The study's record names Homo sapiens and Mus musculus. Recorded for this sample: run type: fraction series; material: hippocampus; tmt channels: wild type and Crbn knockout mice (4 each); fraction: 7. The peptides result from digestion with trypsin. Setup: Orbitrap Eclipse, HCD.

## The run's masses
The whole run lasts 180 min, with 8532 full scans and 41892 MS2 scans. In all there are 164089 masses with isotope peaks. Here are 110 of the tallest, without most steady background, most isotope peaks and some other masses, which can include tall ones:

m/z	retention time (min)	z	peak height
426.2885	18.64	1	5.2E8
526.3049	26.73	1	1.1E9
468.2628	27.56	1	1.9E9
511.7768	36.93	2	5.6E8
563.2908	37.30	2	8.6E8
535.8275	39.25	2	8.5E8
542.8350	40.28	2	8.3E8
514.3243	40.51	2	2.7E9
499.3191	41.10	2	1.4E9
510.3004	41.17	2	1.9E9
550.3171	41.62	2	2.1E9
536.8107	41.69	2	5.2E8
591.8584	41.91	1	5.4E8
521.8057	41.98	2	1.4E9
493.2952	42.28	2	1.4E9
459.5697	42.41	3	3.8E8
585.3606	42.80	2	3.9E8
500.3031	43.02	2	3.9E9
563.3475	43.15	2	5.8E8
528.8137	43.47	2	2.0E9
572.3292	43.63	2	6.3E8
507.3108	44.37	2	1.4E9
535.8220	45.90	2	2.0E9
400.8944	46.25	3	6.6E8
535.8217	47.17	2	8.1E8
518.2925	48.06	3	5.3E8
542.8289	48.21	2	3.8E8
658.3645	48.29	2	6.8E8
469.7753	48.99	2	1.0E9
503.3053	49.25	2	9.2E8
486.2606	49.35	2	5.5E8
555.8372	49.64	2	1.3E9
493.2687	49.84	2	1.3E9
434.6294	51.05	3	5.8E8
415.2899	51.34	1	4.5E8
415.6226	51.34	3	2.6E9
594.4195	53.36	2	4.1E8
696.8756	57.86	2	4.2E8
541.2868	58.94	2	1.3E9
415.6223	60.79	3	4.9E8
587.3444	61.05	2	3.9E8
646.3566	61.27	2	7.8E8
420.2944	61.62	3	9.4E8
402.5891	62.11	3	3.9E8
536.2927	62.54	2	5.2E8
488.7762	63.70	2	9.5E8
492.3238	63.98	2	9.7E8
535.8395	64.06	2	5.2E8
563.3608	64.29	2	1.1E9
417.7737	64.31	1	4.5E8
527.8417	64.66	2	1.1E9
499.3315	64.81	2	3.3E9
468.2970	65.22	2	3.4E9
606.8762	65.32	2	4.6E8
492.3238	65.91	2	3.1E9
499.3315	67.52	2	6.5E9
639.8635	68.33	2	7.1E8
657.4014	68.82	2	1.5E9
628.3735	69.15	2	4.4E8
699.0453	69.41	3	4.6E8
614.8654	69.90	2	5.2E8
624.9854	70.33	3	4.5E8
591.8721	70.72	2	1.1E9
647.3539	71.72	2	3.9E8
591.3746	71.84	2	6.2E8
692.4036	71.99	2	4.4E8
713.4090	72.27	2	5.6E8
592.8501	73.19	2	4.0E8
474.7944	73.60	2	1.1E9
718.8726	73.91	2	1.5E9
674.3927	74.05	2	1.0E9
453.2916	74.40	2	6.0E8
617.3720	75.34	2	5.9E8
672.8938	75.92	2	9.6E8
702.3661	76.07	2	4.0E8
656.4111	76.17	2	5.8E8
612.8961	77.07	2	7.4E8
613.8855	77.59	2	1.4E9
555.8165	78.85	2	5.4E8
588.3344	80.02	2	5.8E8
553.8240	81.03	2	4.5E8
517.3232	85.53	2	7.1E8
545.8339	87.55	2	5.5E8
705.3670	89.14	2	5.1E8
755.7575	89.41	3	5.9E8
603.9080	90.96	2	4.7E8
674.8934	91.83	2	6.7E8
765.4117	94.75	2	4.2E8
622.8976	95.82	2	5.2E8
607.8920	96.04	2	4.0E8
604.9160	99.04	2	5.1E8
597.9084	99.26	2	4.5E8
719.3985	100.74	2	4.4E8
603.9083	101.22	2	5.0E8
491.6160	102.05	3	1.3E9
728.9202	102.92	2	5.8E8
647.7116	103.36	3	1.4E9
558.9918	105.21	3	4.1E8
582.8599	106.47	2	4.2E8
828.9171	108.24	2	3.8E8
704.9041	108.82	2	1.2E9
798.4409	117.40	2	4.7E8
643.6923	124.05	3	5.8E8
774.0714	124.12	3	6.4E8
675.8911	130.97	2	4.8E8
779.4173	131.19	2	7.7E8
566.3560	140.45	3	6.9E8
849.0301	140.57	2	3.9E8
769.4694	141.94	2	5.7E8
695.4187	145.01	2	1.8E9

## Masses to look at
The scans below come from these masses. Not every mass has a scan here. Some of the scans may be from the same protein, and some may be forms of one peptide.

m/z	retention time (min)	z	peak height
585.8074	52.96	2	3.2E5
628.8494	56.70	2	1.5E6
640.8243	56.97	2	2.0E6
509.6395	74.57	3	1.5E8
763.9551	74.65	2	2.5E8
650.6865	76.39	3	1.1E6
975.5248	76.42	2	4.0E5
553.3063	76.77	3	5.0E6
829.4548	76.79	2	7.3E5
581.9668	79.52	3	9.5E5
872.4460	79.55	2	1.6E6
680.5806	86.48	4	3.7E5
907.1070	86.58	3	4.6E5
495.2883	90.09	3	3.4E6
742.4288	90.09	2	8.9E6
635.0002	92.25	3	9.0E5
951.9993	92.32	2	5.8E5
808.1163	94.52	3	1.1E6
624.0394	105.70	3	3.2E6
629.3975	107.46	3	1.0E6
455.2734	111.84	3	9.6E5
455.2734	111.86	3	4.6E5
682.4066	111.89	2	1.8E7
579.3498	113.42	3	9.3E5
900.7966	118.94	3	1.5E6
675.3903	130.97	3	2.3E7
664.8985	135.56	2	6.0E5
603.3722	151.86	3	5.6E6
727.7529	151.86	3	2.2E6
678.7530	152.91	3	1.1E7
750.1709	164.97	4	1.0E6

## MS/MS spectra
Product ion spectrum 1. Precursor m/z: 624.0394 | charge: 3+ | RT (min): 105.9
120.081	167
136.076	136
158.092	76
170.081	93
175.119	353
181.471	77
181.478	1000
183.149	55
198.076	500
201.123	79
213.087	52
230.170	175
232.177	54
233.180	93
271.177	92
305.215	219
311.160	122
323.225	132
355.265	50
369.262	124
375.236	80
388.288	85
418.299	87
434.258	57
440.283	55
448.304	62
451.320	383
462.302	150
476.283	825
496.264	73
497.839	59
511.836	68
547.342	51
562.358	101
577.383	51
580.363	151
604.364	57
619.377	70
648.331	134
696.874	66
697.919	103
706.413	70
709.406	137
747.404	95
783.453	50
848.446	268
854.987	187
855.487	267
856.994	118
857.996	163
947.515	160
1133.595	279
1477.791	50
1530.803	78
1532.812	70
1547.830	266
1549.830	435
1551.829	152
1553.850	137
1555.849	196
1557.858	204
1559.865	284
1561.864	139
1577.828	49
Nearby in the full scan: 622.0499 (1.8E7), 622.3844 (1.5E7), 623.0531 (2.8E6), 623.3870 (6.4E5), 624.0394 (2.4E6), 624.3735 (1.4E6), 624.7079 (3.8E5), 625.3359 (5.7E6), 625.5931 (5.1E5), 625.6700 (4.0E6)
Annotated peaks:
158.092	y1-NH3
175.119	y1
271.177	y2-NH3
305.215	intact tag
369.262	b1++
375.236	y3
462.302	b2++
476.283	y4
511.836	b3++
562.358	b4++
648.331	y6
697.919	b7++
747.404	y7
848.446	y8
947.515	y9
1133.595	y10
ID: [TMTpro]-K[TMTpro]WVTVGDTSLR (99%)
Protein: B-cell CLL/lymphoma 7 protein family member A (Bcl7a, Q9CXE2) (or a close relative)

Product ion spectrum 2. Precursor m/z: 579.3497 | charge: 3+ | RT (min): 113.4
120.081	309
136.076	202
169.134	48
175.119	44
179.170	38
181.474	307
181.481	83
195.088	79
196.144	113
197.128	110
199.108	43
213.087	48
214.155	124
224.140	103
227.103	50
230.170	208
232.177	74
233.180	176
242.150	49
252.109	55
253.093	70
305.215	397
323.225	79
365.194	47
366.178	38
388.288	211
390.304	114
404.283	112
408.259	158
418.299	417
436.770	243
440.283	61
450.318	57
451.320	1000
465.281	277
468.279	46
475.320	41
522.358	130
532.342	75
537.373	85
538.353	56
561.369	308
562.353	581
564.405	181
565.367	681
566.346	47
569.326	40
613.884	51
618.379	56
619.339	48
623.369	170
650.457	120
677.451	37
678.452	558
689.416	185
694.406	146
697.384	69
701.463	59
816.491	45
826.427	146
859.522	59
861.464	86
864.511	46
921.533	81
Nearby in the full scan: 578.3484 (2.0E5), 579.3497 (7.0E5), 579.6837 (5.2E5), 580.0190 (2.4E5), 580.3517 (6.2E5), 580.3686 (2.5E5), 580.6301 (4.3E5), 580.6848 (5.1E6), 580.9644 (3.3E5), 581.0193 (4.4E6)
Annotated peaks:
120.081	imm. F
195.088	int HG
242.150	int GLA
252.109	int HGG
305.215	intact tag
365.194	int IHGG
390.304	a1
408.259	b4++
418.299	b1
436.770	b5++
451.320	y1
465.281	b6++
537.373	a2
565.367	b2
566.346	y2
623.369	y3
650.457	a3
678.452	b3
694.406	y4
864.511	y6
921.533	y7
ID: [TMTpro]-LFIHGGLAGDK[TMTpro] (99%)
Protein: Rab9 effector protein with kelch motifs (Rabepk, Q8VCH5)

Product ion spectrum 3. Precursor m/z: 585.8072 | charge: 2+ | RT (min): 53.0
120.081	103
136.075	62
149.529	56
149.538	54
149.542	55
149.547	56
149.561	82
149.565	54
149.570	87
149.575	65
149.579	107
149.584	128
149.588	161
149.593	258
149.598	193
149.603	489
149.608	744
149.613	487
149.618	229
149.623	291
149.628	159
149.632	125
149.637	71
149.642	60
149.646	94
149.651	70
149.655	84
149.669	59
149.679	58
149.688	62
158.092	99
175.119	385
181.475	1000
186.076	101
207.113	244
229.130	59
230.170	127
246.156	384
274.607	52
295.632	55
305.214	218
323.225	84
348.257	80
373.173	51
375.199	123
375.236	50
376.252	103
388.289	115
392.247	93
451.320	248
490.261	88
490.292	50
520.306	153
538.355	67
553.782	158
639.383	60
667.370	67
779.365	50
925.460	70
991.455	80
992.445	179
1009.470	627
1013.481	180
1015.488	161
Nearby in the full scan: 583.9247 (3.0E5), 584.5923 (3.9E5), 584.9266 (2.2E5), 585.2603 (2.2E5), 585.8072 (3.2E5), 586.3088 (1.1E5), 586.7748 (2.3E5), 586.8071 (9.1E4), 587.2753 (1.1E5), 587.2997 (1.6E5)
Annotated peaks:
120.081	imm. F
158.092	y1-NH3
175.119	y1
229.130	y2-NH3
246.156	y2
305.214	intact tag
375.199	y3
392.247	b1
520.306	b2
639.383	a3
667.370	b3
779.365	y6
925.460	b5
ID: [TMTpro]-SQFEEAR (98%)
Protein: Probable inactive tRNA-specific adenosine deaminase-like protein 3 (Adat3, Q6PAT0)

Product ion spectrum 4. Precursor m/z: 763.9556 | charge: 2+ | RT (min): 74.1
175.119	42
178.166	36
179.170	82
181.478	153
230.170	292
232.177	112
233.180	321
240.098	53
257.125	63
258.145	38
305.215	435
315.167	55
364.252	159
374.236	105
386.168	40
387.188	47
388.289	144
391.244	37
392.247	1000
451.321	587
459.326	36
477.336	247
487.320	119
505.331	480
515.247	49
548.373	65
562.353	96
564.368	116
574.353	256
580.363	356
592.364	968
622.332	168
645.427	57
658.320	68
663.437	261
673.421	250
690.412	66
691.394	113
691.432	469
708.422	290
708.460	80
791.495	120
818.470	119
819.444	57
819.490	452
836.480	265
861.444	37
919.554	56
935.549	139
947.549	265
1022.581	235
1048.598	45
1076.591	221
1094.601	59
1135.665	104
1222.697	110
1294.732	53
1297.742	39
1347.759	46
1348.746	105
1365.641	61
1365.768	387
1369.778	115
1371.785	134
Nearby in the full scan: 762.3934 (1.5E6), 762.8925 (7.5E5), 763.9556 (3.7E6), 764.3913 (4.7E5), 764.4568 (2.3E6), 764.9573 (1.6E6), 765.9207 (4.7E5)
Annotated peaks:
257.125	int QQ
305.215	intact tag
315.167	int SVQ
364.252	a1
386.168	int QQE
392.247	b1
451.321	y1
477.336	a2
487.320	b2-H2O
505.331	b2
562.353	y2-H2O
564.368	a3
574.353	b3-H2O
580.363	y2
592.364	b3
663.437	a4
673.421	b4-H2O
690.412	y3-H2O
691.394	y3-NH3
691.432	b4
708.422	y3
791.495	a5
818.470	y4-H2O
819.490	b5
836.480	y4
919.554	a6
935.549	y5
947.549	b6
1022.581	y6
1048.598	a7
1076.591	b7
1135.665	y7
ID: [TMTpro]-SISVQQEK[TMTpro] (99%)
Protein: ATP synthase peripheral stalk subunit b, mitochondrial (Atp5pb, Q9CQQ7)

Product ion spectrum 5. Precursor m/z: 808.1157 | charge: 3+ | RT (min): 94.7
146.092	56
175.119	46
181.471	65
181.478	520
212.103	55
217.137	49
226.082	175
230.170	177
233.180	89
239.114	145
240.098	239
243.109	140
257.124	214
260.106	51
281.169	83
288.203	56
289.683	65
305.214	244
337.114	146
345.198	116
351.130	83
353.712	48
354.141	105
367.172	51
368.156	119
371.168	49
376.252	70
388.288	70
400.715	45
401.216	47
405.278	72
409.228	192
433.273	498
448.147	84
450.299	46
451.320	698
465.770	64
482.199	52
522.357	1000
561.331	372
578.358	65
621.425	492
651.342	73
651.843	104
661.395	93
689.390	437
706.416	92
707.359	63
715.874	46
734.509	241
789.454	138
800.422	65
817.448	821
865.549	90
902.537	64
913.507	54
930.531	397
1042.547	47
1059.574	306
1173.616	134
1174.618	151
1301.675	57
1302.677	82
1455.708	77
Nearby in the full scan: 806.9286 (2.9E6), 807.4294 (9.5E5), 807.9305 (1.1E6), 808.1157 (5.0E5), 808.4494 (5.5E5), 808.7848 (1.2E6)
Annotated peaks:
243.109	int NQ
257.124	int QQ
260.106	int QM
305.214	intact tag
371.168	int NQQ
405.278	a1
433.273	b1
451.320	y1
522.357	y2
561.331	b2
621.425	y3
661.395	a3
689.390	b3
734.509	y4
789.454	a4
800.422	b4-NH3
817.448	b4
865.549	y5
902.537	a5
913.507	b5-NH3
930.531	b5
1042.547	b6-NH3
1059.574	b6
1173.616	b7
1174.618	b7 isotope
1301.675	b8
1302.677	b8 isotope
ID: [TMTpro]-QQQQIENQQQMLVAK[TMTpro] (99%)
Protein: Apoptosis-stimulating of p53 protein 1 (Ppp1r13b, Q62415)

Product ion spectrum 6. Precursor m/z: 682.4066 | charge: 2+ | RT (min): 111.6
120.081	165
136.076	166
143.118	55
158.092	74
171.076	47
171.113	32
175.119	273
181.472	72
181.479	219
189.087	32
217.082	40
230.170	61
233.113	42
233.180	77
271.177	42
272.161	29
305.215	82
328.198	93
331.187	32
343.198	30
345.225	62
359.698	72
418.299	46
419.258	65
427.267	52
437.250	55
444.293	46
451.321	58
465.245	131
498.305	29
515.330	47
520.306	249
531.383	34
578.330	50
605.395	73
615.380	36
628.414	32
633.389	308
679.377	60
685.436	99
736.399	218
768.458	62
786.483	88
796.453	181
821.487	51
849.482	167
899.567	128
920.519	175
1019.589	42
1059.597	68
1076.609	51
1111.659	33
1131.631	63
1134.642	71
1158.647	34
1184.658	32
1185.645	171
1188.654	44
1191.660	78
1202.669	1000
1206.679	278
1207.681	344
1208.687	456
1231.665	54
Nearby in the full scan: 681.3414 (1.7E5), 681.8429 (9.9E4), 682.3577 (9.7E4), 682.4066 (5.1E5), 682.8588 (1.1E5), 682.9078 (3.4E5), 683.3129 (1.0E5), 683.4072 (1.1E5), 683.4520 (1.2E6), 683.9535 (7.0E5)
Annotated peaks:
158.092	y1-NH3
175.119	y1
271.177	y2-NH3
272.161	int LTG
305.215	intact tag
328.198	y3-NH3
343.198	int TGLA
345.225	y3
427.267	y4-NH3
437.250	a1
444.293	y4
465.245	b1
498.305	y5-NH3
515.330	y5
578.330	b2
628.414	y6
679.377	b3
685.436	y7
736.399	b4
786.483	y8
821.487	a5
849.482	b5
899.567	y9
920.519	b6
1019.589	b7
1076.609	b8
ID: [TMTpro]-C[Carbamidomethyl]LTGLAVGLR (99%)
Protein: Cytoskeleton-associated protein 5 (Ckap5, A2AGT5)

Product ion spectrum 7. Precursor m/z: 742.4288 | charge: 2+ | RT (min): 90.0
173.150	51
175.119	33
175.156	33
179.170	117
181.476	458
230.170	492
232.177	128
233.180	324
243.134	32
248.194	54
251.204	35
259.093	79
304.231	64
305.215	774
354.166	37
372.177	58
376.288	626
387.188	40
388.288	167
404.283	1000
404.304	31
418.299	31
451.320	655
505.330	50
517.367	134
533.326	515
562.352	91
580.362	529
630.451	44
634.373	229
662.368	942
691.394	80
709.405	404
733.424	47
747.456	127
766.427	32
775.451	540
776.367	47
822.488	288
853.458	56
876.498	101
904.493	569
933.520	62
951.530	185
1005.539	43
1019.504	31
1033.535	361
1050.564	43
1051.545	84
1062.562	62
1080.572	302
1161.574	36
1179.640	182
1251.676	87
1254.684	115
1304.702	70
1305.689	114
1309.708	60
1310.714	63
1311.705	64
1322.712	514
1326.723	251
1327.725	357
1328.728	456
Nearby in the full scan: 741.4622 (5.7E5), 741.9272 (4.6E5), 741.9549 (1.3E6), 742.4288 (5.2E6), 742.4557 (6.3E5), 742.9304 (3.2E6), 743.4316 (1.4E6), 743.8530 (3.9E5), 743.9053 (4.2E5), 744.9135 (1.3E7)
Annotated peaks:
243.134	int EL
259.093	int EE
305.215	intact tag
354.166	int EEL-H2O
372.177	int EEL
376.288	a1
404.283	b1
451.320	y1
505.330	a2
533.326	b2
562.352	y2-H2O
580.362	y2
634.373	a3
662.368	b3
691.394	y3-H2O
709.405	y3
733.424	precursor-H2O++
747.456	a4
775.451	b4
822.488	y4
876.498	a5
904.493	b5
933.520	y5-H2O
951.530	y5
1005.539	a6
1033.535	b6
1062.562	y6-H2O
1080.572	y6
ID: [TMTpro]-VEELEEK[TMTpro] (90%)
Protein: Isoform 2 of Formin-like protein 1 (Fmnl1, Q9JL26-2) (or a close relative)

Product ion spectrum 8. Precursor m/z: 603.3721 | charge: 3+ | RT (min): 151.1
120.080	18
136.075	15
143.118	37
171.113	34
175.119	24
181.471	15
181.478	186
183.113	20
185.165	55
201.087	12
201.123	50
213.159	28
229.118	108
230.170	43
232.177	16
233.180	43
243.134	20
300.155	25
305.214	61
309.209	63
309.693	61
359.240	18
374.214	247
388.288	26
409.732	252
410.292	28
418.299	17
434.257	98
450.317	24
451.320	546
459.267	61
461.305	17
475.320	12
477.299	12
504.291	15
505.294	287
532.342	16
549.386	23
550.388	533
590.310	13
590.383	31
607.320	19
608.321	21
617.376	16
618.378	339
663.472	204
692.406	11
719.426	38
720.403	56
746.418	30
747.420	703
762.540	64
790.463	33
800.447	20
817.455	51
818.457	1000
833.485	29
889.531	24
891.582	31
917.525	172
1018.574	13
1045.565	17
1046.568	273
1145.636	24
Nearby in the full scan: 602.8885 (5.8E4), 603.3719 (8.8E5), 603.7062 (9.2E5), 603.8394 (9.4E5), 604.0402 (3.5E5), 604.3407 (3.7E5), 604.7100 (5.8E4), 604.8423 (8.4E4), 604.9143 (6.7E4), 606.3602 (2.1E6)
Annotated peaks:
143.118	int AV-CO
171.113	int AV
185.165	int VL-CO
201.087	int EA
201.123	int VE-CO
213.159	int VL
229.118	int VE
243.134	int LE
300.155	int EAV
305.214	intact tag
434.257	b1
451.320	y1
477.299	a2
505.294	b2
550.388	y2
590.383	a3
618.378	b3
663.472	y3
719.426	a4
747.420	b4
762.540	y4
790.463	a5
800.447	b5-H2O
818.457	b5
889.531	a6
891.582	y5
917.525	b6
1018.574	a7
1046.568	b7
1145.636	b8
ID: [TMTpro]-EALEAVEVLVK[TMTpro] (99%)
Protein: Cytoskeleton-associated protein 5 (Ckap5, A2AGT5)

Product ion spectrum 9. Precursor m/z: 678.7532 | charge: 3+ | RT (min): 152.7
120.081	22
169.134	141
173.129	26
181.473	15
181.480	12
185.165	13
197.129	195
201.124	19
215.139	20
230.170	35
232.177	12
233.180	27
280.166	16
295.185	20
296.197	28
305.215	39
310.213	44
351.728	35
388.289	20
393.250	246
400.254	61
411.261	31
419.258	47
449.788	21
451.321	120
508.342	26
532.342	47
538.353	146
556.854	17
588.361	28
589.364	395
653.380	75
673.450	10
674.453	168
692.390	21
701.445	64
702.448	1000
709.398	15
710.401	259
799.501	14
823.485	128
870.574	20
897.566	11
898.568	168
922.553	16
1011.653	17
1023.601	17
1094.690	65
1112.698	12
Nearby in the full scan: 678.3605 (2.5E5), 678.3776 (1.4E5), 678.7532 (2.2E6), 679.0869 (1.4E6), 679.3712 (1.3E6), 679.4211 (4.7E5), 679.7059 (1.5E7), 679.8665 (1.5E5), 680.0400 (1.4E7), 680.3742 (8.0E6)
Annotated peaks:
169.134	int PV-CO
173.129	int TV-CO
197.129	int PV
201.124	int TV
215.139	int IT
305.215	intact tag
310.213	int IPV
411.261	int PVIT
419.258	b1
451.321	y1
532.342	b2
538.353	y2
589.364	b3
653.380	y3
674.453	a4
692.390	y4-H2O
702.448	b4
710.401	y4
799.501	b5
823.485	y5
870.574	a6
898.568	b6
922.553	y6
1011.653	b7
1023.601	y7
1094.690	b8-H2O
1112.698	b8
ID: [TMTpro]-NLGIPVITVLGDSK[TMTpro] (99%)
Protein: Cytoskeleton-associated protein 5 (Ckap5, A2AGT5)

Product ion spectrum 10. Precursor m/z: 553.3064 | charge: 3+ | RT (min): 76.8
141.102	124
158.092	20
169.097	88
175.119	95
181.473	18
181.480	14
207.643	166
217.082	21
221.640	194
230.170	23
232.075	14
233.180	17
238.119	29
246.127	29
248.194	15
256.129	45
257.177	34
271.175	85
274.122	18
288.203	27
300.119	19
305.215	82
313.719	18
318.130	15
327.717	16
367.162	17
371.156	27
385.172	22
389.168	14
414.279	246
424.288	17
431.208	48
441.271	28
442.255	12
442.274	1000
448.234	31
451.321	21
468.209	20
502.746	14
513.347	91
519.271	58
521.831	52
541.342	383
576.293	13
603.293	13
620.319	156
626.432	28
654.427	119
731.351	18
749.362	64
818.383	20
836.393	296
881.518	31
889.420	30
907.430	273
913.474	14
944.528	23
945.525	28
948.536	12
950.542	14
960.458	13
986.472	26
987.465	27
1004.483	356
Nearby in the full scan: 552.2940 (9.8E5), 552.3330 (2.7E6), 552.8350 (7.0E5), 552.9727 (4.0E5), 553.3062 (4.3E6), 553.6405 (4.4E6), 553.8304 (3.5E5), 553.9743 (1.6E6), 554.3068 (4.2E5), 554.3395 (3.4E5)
Annotated peaks:
141.102	int PA-CO
158.092	y1-NH3
169.097	int PA
175.119	y1
217.082	int SE
221.640	b1++
232.075	int AC[Carbamidomethyl]
238.119	int PAS-H2O
246.127	int C[Carbamidomethyl]L-CO
256.129	int PAS
271.175	b2++
274.122	int C[Carbamidomethyl]L
288.203	y2
300.119	int SET-H2O
305.215	intact tag
318.130	int SET
327.717	b3++
385.172	int PASE
389.168	int ASET
414.279	a1
431.208	y3-NH3
442.274	b1
448.234	y3
502.746	y9++
513.347	a2
519.271	y4
541.342	b2
603.293	y5-NH3
620.319	y5
626.432	a3
654.427	b3
731.351	y6-H2O
749.362	y6
818.383	y7-H2O
836.393	y7
889.420	y8-H2O
907.430	y8
986.472	y9-H2O
987.465	y9-NH3
1004.483	y9
ID: [TMTpro]-HVLPASETAC[Carbamidomethyl]LR (99%)
Protein: Protein canopy homolog 4 (Cnpy4, Q8BQ47)

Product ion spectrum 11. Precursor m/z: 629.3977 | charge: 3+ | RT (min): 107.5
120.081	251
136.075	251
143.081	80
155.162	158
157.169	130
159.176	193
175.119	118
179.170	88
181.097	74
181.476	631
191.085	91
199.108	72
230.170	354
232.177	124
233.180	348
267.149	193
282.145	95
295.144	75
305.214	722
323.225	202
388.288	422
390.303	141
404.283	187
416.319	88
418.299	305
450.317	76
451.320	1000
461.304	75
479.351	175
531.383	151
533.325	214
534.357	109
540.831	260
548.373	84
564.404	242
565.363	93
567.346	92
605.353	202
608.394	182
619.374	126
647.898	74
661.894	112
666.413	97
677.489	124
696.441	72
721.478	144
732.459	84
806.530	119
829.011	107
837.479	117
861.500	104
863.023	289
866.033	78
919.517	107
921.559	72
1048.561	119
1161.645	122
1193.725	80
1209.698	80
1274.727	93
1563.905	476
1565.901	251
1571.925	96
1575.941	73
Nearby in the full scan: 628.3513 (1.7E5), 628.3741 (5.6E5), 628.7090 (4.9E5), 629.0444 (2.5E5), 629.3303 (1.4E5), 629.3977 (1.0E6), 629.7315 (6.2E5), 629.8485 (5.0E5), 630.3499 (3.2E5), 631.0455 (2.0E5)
Annotated peaks:
305.214	intact tag
390.303	a1
418.299	b1
451.320	y1
533.325	b2
540.831	b4++
564.404	y2
605.353	b5++
661.894	b6++
677.489	y3
806.530	y4
921.559	y5
1209.698	b5
ID: [TMTpro]-LDK[TMTpro]DEIIK[TMTpro] (98%)
Protein: Cytoskeleton-associated protein 5 (Ckap5, A2AGT5)

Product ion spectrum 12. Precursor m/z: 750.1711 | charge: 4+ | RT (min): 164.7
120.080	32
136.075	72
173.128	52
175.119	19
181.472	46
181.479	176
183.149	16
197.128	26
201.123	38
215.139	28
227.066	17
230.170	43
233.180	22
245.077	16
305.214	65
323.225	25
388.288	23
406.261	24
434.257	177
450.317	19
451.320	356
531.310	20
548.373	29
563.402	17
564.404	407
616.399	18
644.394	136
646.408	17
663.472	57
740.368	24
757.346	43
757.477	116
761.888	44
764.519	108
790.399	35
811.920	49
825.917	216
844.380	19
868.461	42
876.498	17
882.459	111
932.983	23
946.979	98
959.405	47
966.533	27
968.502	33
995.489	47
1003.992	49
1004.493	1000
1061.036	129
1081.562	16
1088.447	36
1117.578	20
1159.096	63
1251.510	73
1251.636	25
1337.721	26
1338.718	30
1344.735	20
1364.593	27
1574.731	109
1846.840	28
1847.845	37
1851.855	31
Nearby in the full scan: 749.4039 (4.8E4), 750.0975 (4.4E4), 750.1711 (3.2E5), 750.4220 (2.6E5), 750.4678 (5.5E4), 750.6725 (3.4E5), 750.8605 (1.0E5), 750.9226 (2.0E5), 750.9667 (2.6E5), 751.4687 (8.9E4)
Annotated peaks:
136.075	imm. Y
173.128	int TV-CO
197.128	int IT-H2O
201.123	int TV
215.139	int IT
227.066	int ED-H2O
245.077	int ED
305.214	intact tag
406.261	a1
434.257	b1
451.320	y1
531.310	b2
564.404	y2
616.399	a3
644.394	b3
663.472	y3
757.477	b4
761.888	b10++
764.519	y4
790.399	b11++
825.917	b12++
882.459	b13++
946.979	b14++
966.533	y15-NH3++
995.489	b15-H2O++
1004.493	b15++
1061.036	b16++
1117.578	b17++
1159.096	b18-H2O++
1251.636	b8
ID: [TMTpro]-EPLIYESDRDGAIEDIITVLK[TMTpro] (70%); else [TMTpro]-EPLIYESDRDGAIEDIITVIK[TMTpro] (30%)
Leucine and isoleucine cannot be told apart here.
Protein: Isoform 2 of Formin-like protein 1 (Fmnl1, Q9JL26-2) (or a close relative)

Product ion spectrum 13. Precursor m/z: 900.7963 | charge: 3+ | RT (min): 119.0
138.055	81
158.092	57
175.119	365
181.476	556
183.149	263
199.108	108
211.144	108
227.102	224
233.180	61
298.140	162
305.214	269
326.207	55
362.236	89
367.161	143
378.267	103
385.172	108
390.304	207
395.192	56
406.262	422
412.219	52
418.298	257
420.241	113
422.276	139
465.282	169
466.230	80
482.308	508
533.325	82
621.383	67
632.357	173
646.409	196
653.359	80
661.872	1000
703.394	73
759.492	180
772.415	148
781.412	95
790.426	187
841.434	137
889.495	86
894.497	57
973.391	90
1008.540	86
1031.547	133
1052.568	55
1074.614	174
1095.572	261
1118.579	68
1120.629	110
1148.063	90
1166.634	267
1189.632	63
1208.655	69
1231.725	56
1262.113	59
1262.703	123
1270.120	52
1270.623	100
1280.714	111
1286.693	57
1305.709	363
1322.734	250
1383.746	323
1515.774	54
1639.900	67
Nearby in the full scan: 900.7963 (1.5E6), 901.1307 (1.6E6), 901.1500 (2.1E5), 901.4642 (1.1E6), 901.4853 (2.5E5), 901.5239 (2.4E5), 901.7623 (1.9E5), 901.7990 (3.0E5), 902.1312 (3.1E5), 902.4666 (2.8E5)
Annotated peaks:
158.092	y1-NH3
175.119	y1
183.149	int PI-CO
199.108	int PE-CO
211.144	int PI
227.102	int PE
298.140	int PEA
305.214	intact tag
378.267	a1
385.172	int PEAS
406.262	b1
412.219	int PISN
465.282	y4-NH3
482.308	y4
621.383	y5-NH3
632.357	b3
653.359	y11-NH3++
661.872	y11++
703.394	b4
772.415	b5-H2O
781.412	y6-NH3
790.426	b5
889.495	b6
894.497	y7-NH3
1008.540	y8-NH3
1095.572	y9-NH3
1148.063	y20++
1208.655	y10-NH3
1305.709	y11-NH3
1322.734	y11
ID: [TMTpro]-TPEASVMNEDPISNLC[Carbamidomethyl]RPPLR (90%)
Protein: Torsin-1A-interacting protein 1 (Tor1aip1, Q921T2)

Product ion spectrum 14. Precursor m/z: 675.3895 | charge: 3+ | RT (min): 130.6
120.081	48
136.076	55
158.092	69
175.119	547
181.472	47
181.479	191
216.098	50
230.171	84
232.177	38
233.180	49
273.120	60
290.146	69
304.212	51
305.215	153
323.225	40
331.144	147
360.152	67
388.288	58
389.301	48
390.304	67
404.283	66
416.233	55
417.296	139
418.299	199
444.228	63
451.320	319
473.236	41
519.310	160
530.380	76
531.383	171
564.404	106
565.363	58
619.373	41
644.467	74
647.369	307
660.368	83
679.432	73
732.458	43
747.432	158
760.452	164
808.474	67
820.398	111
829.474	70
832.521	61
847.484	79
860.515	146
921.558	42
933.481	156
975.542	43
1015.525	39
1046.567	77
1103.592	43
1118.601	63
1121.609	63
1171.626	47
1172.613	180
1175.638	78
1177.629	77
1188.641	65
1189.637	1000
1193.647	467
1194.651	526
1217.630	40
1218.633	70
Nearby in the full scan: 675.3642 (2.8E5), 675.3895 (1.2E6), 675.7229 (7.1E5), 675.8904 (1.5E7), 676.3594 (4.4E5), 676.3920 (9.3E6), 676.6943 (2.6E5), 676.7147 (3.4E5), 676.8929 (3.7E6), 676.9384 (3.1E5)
Annotated peaks:
305.215	intact tag
404.283	b1
451.320	y1
519.310	b2
564.404	y2
619.373	a3
647.369	b3
679.432	y3
732.458	a4
760.452	b4
808.474	y4
829.474	b5-H2O
847.484	b5
921.558	y5
975.542	b6
1103.592	b7
ID: [TMTpro]-VDQLSQQLEDLK[TMTpro] (99%)
Protein: Apoptosis-stimulating of p53 protein 1 (Ppp1r13b, Q62415)

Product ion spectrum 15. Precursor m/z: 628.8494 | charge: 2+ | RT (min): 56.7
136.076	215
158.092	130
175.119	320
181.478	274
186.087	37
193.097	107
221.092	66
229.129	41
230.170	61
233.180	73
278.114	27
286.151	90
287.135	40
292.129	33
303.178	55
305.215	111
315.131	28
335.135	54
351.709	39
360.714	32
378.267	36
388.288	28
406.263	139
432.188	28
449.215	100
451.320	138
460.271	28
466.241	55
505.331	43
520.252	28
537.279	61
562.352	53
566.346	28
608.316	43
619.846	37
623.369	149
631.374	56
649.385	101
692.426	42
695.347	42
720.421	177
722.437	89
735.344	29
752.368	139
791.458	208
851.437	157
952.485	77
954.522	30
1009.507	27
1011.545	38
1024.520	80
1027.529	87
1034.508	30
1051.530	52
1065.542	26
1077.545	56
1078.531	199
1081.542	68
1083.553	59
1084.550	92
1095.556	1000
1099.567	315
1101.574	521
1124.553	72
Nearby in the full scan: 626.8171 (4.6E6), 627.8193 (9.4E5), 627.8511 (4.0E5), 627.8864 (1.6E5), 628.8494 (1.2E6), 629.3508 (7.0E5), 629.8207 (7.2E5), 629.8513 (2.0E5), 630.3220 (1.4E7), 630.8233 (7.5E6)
Annotated peaks:
136.076	imm. Y
158.092	y1-NH3
175.119	y1
229.129	y2-NH3
286.151	y3-NH3
287.135	int GSAA
292.129	int AYG
303.178	y3
305.215	intact tag
378.267	a1
406.263	b1
449.215	y4-NH3
466.241	y4
505.331	b2
520.252	y5-NH3
537.279	y5
562.352	b3
608.316	y6
619.846	precursor-H2O++
631.374	b4-H2O
649.385	b4
692.426	a5
695.347	y7
720.421	b5
735.344	y8-NH3
752.368	y8
791.458	b6
851.437	y9
954.522	b7
1011.545	b8
ID: [TMTpro]-TVGSAAYGAR (99%)
Protein: Hdc homolog, cell cycle regulator (Heca, Q3V1N5)

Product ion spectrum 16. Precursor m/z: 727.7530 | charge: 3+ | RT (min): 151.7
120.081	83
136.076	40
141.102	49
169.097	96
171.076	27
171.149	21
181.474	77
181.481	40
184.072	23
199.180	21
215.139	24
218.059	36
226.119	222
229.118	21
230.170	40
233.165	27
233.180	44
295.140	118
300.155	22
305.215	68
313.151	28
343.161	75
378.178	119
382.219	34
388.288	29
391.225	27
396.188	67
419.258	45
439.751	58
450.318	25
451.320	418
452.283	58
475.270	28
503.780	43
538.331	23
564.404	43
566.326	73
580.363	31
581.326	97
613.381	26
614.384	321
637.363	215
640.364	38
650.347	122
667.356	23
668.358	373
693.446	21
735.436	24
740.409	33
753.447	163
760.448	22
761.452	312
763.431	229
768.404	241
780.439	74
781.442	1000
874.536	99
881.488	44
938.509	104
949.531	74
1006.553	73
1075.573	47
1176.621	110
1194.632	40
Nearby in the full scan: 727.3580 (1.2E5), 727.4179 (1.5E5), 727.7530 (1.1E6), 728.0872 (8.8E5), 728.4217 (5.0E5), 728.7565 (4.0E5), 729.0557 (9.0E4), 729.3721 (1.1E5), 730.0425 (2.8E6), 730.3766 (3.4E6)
Annotated peaks:
120.081	imm. F
136.076	imm. Y
141.102	int PA-CO
169.097	int PA
215.139	int TL
226.119	int PAG
305.215	intact tag
313.151	int PAGS
451.320	y1
452.283	b1
581.326	b2
614.384	y2
640.364	a3
650.347	b3-H2O
668.358	b3
753.447	a4
761.452	y3
763.431	b4-H2O
781.442	b4
874.536	y4
949.531	b6
1006.553	b7
1075.573	b8-H2O
1176.621	b9-H2O
1194.632	b9
ID: [TMTpro]-FESLPAGSTLIFYK[TMTpro] (99%)
Protein: Torsin-1A-interacting protein 1 (Tor1aip1, Q921T2) (or a close relative)

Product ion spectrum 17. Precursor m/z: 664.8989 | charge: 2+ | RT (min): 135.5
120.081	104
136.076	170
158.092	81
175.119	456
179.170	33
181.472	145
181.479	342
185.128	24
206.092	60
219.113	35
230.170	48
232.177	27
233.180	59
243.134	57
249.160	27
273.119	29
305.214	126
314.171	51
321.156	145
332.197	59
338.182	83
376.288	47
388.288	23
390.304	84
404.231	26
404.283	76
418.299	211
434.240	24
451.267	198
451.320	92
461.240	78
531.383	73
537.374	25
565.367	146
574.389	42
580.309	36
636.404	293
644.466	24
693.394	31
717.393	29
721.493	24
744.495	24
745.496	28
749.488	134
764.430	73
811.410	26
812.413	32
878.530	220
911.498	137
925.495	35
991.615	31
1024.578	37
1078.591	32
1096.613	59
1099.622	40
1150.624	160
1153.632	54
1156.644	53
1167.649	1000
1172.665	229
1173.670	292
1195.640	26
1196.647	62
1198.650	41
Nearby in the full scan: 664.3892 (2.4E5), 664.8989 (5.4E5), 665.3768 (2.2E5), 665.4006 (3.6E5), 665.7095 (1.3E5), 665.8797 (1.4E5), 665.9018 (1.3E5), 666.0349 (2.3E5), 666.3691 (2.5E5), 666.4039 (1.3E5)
Annotated peaks:
120.081	imm. F
136.076	imm. Y
158.092	y1-NH3
175.119	y1
185.128	int AI
219.113	int FA
243.134	int IE
305.214	intact tag
314.171	int AIE
321.156	y2-NH3
332.197	int FAI
338.182	y2
390.304	a1
418.299	b1
434.240	y3-NH3
451.267	y3
461.240	int FAIE
537.374	a2
565.367	b2
580.309	y4
636.404	b3
693.394	y5
721.493	a4
749.488	b4
764.430	y6
878.530	b5
911.498	y7
991.615	b6
ID: [TMTpro]-LFAIEIYR (99%)
Protein: Cytoskeleton-associated protein 5 (Ckap5, A2AGT5)

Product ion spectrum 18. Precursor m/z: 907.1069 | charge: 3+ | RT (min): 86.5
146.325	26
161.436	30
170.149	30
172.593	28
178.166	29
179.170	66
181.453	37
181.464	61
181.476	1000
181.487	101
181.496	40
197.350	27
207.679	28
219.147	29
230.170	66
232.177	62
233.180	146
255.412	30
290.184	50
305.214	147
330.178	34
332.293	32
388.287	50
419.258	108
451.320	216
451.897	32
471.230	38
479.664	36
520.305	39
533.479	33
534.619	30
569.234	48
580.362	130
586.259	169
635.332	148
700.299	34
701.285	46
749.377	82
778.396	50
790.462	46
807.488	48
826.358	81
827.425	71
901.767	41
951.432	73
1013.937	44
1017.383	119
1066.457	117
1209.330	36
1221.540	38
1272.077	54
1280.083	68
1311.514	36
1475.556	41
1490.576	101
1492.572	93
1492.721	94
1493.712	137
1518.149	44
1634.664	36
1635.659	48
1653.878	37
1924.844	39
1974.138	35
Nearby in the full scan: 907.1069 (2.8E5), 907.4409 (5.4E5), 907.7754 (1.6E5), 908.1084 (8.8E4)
Annotated peaks:
305.214	intact tag
419.258	b1
451.320	y1
471.230	int NRAE
520.305	b2
580.362	y2
635.332	b3
749.377	b4
790.462	y4-NH3
807.488	y4
826.358	b12++
827.425	y11++
951.432	b6
1013.937	b15++
1066.457	b7
ID: [TMTpro]-NTDNSDDNRAEDNFNLEK[TMTpro] (99%)
Protein: Protein polybromo-1 (Pbrm1, Q8BSQ9)

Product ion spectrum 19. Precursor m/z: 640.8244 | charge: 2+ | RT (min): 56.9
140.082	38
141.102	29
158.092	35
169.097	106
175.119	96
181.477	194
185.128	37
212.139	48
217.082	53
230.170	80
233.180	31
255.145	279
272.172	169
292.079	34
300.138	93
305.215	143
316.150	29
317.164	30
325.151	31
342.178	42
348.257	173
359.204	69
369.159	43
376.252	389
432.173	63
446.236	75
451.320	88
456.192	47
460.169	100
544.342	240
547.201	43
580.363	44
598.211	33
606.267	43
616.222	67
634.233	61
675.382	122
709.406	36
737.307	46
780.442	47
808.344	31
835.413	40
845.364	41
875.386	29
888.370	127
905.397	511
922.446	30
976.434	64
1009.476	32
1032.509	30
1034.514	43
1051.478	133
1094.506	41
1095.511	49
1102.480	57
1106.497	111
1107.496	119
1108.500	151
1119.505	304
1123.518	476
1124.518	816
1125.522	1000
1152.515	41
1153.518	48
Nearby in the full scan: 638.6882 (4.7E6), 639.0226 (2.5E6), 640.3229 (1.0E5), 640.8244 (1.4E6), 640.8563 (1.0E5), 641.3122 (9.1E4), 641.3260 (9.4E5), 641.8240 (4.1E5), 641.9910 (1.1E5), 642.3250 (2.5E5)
Annotated peaks:
158.092	y1-NH3
175.119	y1
255.145	y2-NH3
272.172	y2
300.138	int PAM
305.215	intact tag
342.178	y3-NH3
348.257	a1
359.204	y3
369.159	y6++
376.252	b1
446.236	y4
460.169	int PAMC[Carbamidomethyl]
544.342	b3
547.201	int PAMC[Carbamidomethyl]S
606.267	y5
634.233	int PAMC[Carbamidomethyl]SS
675.382	b4
737.307	y6
808.344	y7
835.413	b5
888.370	y8-NH3
905.397	y8
922.446	b6
1009.476	b7
ID: [TMTpro]-APAMC[Carbamidomethyl]SSPR (99%)
Protein: Isoform 2 of Phospholipid phosphatase-related protein type 2 (Plppr2, Q8VCY8-2) (or a close relative)

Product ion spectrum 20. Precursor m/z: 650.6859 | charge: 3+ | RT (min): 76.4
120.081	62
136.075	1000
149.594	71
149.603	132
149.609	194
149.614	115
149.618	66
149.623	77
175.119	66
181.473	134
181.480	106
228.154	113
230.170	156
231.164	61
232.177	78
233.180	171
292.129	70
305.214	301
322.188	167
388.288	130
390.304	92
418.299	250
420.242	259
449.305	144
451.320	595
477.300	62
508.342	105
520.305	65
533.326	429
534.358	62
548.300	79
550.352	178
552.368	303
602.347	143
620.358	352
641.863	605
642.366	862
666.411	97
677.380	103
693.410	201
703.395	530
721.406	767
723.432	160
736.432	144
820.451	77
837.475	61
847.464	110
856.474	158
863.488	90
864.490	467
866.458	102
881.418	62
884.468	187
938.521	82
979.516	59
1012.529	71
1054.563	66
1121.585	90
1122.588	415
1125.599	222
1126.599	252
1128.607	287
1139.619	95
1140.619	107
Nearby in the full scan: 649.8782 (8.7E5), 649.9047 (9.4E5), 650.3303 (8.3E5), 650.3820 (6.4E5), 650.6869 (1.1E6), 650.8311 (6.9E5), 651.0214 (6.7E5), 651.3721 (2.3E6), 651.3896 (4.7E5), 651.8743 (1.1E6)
Annotated peaks:
136.075	imm. Y
292.129	int YQ
305.214	intact tag
390.304	a1
418.299	b1
451.320	y1
533.326	b2
534.358	y2-H2O
552.368	y2
602.347	b3-H2O
620.358	b3
666.411	y3
693.410	a4
703.395	b4-H2O
721.406	b4
723.432	y4
820.451	y5-NH3
837.475	y5
856.474	a5
866.458	b5-H2O
884.468	b5
938.521	y6
1012.529	b6
ID: [TMTpro]-LDSTYQTNGNTK[TMTpro] (99%)
Protein: Torsin-1A-interacting protein 1 (Tor1aip1, Q921T2)

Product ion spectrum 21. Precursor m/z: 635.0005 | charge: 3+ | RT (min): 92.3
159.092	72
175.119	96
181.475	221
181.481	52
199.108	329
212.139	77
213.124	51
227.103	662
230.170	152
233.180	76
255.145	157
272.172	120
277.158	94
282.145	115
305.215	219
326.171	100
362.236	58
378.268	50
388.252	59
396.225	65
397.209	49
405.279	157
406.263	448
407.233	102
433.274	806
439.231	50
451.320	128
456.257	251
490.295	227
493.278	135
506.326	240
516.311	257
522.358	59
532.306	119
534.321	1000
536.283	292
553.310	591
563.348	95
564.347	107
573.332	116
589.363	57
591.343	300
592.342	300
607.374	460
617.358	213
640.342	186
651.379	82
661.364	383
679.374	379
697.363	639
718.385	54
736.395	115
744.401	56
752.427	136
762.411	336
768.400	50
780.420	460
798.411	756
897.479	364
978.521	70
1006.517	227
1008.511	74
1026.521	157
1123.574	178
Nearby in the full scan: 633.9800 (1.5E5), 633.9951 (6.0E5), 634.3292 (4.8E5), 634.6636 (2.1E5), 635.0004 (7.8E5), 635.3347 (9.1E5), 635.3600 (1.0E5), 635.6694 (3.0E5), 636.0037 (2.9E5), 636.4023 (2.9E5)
Annotated peaks:
159.092	imm. W
175.119	y1
199.108	int TP
227.103	int PE
255.145	y2-NH3
272.172	y2
277.158	y5++
282.145	int SPP
305.215	intact tag
326.171	int PEV
378.268	a1
406.263	b1
439.231	y4-NH3
456.257	y4
536.283	y5-NH3
553.310	y5
564.347	a2
592.342	b2
640.342	y6
651.379	a3
661.364	b3-H2O
679.374	b3
697.363	y7
752.427	a4
762.411	b4-H2O
780.420	b4
798.411	y8
897.479	y9
978.521	a6
1006.517	b6
1008.511	y10-H2O
1026.521	y10
1123.574	y11
ID: [TMTpro]-TWSTPEVTGSPPSPR (99%)
Protein: Rab9 effector protein with kelch motifs (Rabepk, Q8VCH5)

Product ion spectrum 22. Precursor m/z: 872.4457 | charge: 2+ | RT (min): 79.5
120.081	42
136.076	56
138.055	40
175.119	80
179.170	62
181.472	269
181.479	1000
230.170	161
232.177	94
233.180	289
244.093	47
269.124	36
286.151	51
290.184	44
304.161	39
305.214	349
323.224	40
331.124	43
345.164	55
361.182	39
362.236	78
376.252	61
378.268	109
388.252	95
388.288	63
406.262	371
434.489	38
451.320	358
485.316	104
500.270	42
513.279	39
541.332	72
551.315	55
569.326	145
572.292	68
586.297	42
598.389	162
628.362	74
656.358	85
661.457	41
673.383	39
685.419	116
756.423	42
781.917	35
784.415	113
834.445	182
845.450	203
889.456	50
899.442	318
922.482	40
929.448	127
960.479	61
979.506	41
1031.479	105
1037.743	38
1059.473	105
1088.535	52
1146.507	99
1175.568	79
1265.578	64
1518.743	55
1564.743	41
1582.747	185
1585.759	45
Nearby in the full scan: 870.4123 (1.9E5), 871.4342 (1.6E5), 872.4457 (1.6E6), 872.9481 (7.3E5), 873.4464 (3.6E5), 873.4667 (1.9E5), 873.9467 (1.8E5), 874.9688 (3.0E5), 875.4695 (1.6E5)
Annotated peaks:
120.081	imm. F
136.076	imm. Y
305.214	intact tag
331.124	int SQD
378.268	a1
406.262	b1
451.320	y1
541.332	a2
551.315	b2-H2O
569.326	b2
598.389	y2
628.362	a3
656.358	b3
685.419	y3
756.423	a4
784.415	b4
845.450	y4
899.442	b5
960.479	y5
1031.479	a6
1059.473	b6
1088.535	y6
1146.507	b7
1175.568	y7
ID: [TMTpro]-TYSQDC[Carbamidomethyl]SFK[TMTpro] (99%)
Protein: Protein polybromo-1 (Pbrm1, Q8BSQ9)

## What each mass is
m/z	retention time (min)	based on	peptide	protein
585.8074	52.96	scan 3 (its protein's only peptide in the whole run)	[TMTpro]-SQFEEAR	Adat3 (rests on one peptide)
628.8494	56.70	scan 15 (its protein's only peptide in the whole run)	[TMTpro]-TVGSAAYGAR	Heca (rests on one peptide)
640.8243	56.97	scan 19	[TMTpro]-APAMC[Carbamidomethyl]SSPR	Plppr2 (or a close relative)
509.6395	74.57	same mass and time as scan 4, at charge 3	[TMTpro]-SISVQQEK[TMTpro]	Atp5pb
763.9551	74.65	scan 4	[TMTpro]-SISVQQEK[TMTpro]	Atp5pb
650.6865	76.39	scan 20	[TMTpro]-LDSTYQTNGNTK[TMTpro]	Tor1aip1
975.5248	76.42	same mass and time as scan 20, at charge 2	[TMTpro]-LDSTYQTNGNTK[TMTpro]	Tor1aip1
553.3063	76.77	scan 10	[TMTpro]-HVLPASETAC[Carbamidomethyl]LR	Cnpy4
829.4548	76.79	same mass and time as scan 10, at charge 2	[TMTpro]-HVLPASETAC[Carbamidomethyl]LR	Cnpy4
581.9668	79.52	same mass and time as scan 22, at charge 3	[TMTpro]-TYSQDC[Carbamidomethyl]SFK[TMTpro]	Pbrm1
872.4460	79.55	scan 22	[TMTpro]-TYSQDC[Carbamidomethyl]SFK[TMTpro]	Pbrm1
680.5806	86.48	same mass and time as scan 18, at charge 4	[TMTpro]-NTDNSDDNRAEDNFNLEK[TMTpro]	Pbrm1
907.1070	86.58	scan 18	[TMTpro]-NTDNSDDNRAEDNFNLEK[TMTpro]	Pbrm1
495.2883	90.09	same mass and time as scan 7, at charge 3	[TMTpro]-VEELEEK[TMTpro]	Fmnl1 (or a close relative)
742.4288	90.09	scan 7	[TMTpro]-VEELEEK[TMTpro]	Fmnl1 (or a close relative)
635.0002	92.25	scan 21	[TMTpro]-TWSTPEVTGSPPSPR	Rabepk
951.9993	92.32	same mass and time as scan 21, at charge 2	[TMTpro]-TWSTPEVTGSPPSPR	Rabepk
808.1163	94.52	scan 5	[TMTpro]-QQQQIENQQQMLVAK[TMTpro]	Ppp1r13b
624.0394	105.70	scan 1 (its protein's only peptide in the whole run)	[TMTpro]-K[TMTpro]WVTVGDTSLR	Bcl7a (or a close relative) (rests on one peptide)
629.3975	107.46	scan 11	[TMTpro]-LDK[TMTpro]DEIIK[TMTpro]	Ckap5
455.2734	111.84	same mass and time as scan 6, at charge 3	[TMTpro]-C[Carbamidomethyl]LTGLAVGLR	Ckap5
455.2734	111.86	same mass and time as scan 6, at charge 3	[TMTpro]-C[Carbamidomethyl]LTGLAVGLR	Ckap5
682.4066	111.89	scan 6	[TMTpro]-C[Carbamidomethyl]LTGLAVGLR	Ckap5
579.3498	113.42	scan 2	[TMTpro]-LFIHGGLAGDK[TMTpro]	Rabepk
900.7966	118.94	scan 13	[TMTpro]-TPEASVMNEDPISNLC[Carbamidomethyl]RPPLR	Tor1aip1
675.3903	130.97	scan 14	[TMTpro]-VDQLSQQLEDLK[TMTpro]	Ppp1r13b
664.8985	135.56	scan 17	[TMTpro]-LFAIEIYR	Ckap5
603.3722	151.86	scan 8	[TMTpro]-EALEAVEVLVK[TMTpro]	Ckap5
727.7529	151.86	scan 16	[TMTpro]-FESLPAGSTLIFYK[TMTpro]	Tor1aip1 (or a close relative)
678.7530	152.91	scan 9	[TMTpro]-NLGIPVITVLGDSK[TMTpro]	Ckap5
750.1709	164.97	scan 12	[TMTpro]-EPLIYESDRDGAIEDIITVLK[TMTpro] (I or L uncertain)	Fmnl1 (or a close relative)

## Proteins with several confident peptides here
- Scans 2 and 21: 2 peptides of Rab9 effector protein with kelch motifs (Rabepk, Q8VCH5). These scans cover residues 133-147 and 213-223 of its 380 residues.
- Scans 5 and 14: 2 peptides of Apoptosis-stimulating of p53 protein 1 (Ppp1r13b, Q62415). These scans cover residues 138-152 and 235-246 of its 1087 residues.
- Scans 6, 8, 9, 11 and 17: 5 peptides of Cytoskeleton-associated protein 5 (Ckap5, A2AGT5). These scans cover residues 186-193, 298-308, 343-352, 941-954 and 1605-1612 of its 2032 residues.
- Scans 7 and 12: 2 peptides of Isoform 2 of Formin-like protein 1 (Fmnl1, Q9JL26-2). These scans cover residues 453-459 and 1017-1037 of its 1064 residues. Each could also come from a close relative.
- Scans 13, 16 and 20: 3 peptides of Torsin-1A-interacting protein 1 (Tor1aip1, Q921T2). These scans cover residues 180-200, 204-215 and 493-506 of its 595 residues. 1 of the peptides could also come from a close relative.
- Scans 18 and 22: 2 peptides of Protein polybromo-1 (Pbrm1, Q8BSQ9). These scans cover residues 946-954 and 1112-1129 of its 1634 residues.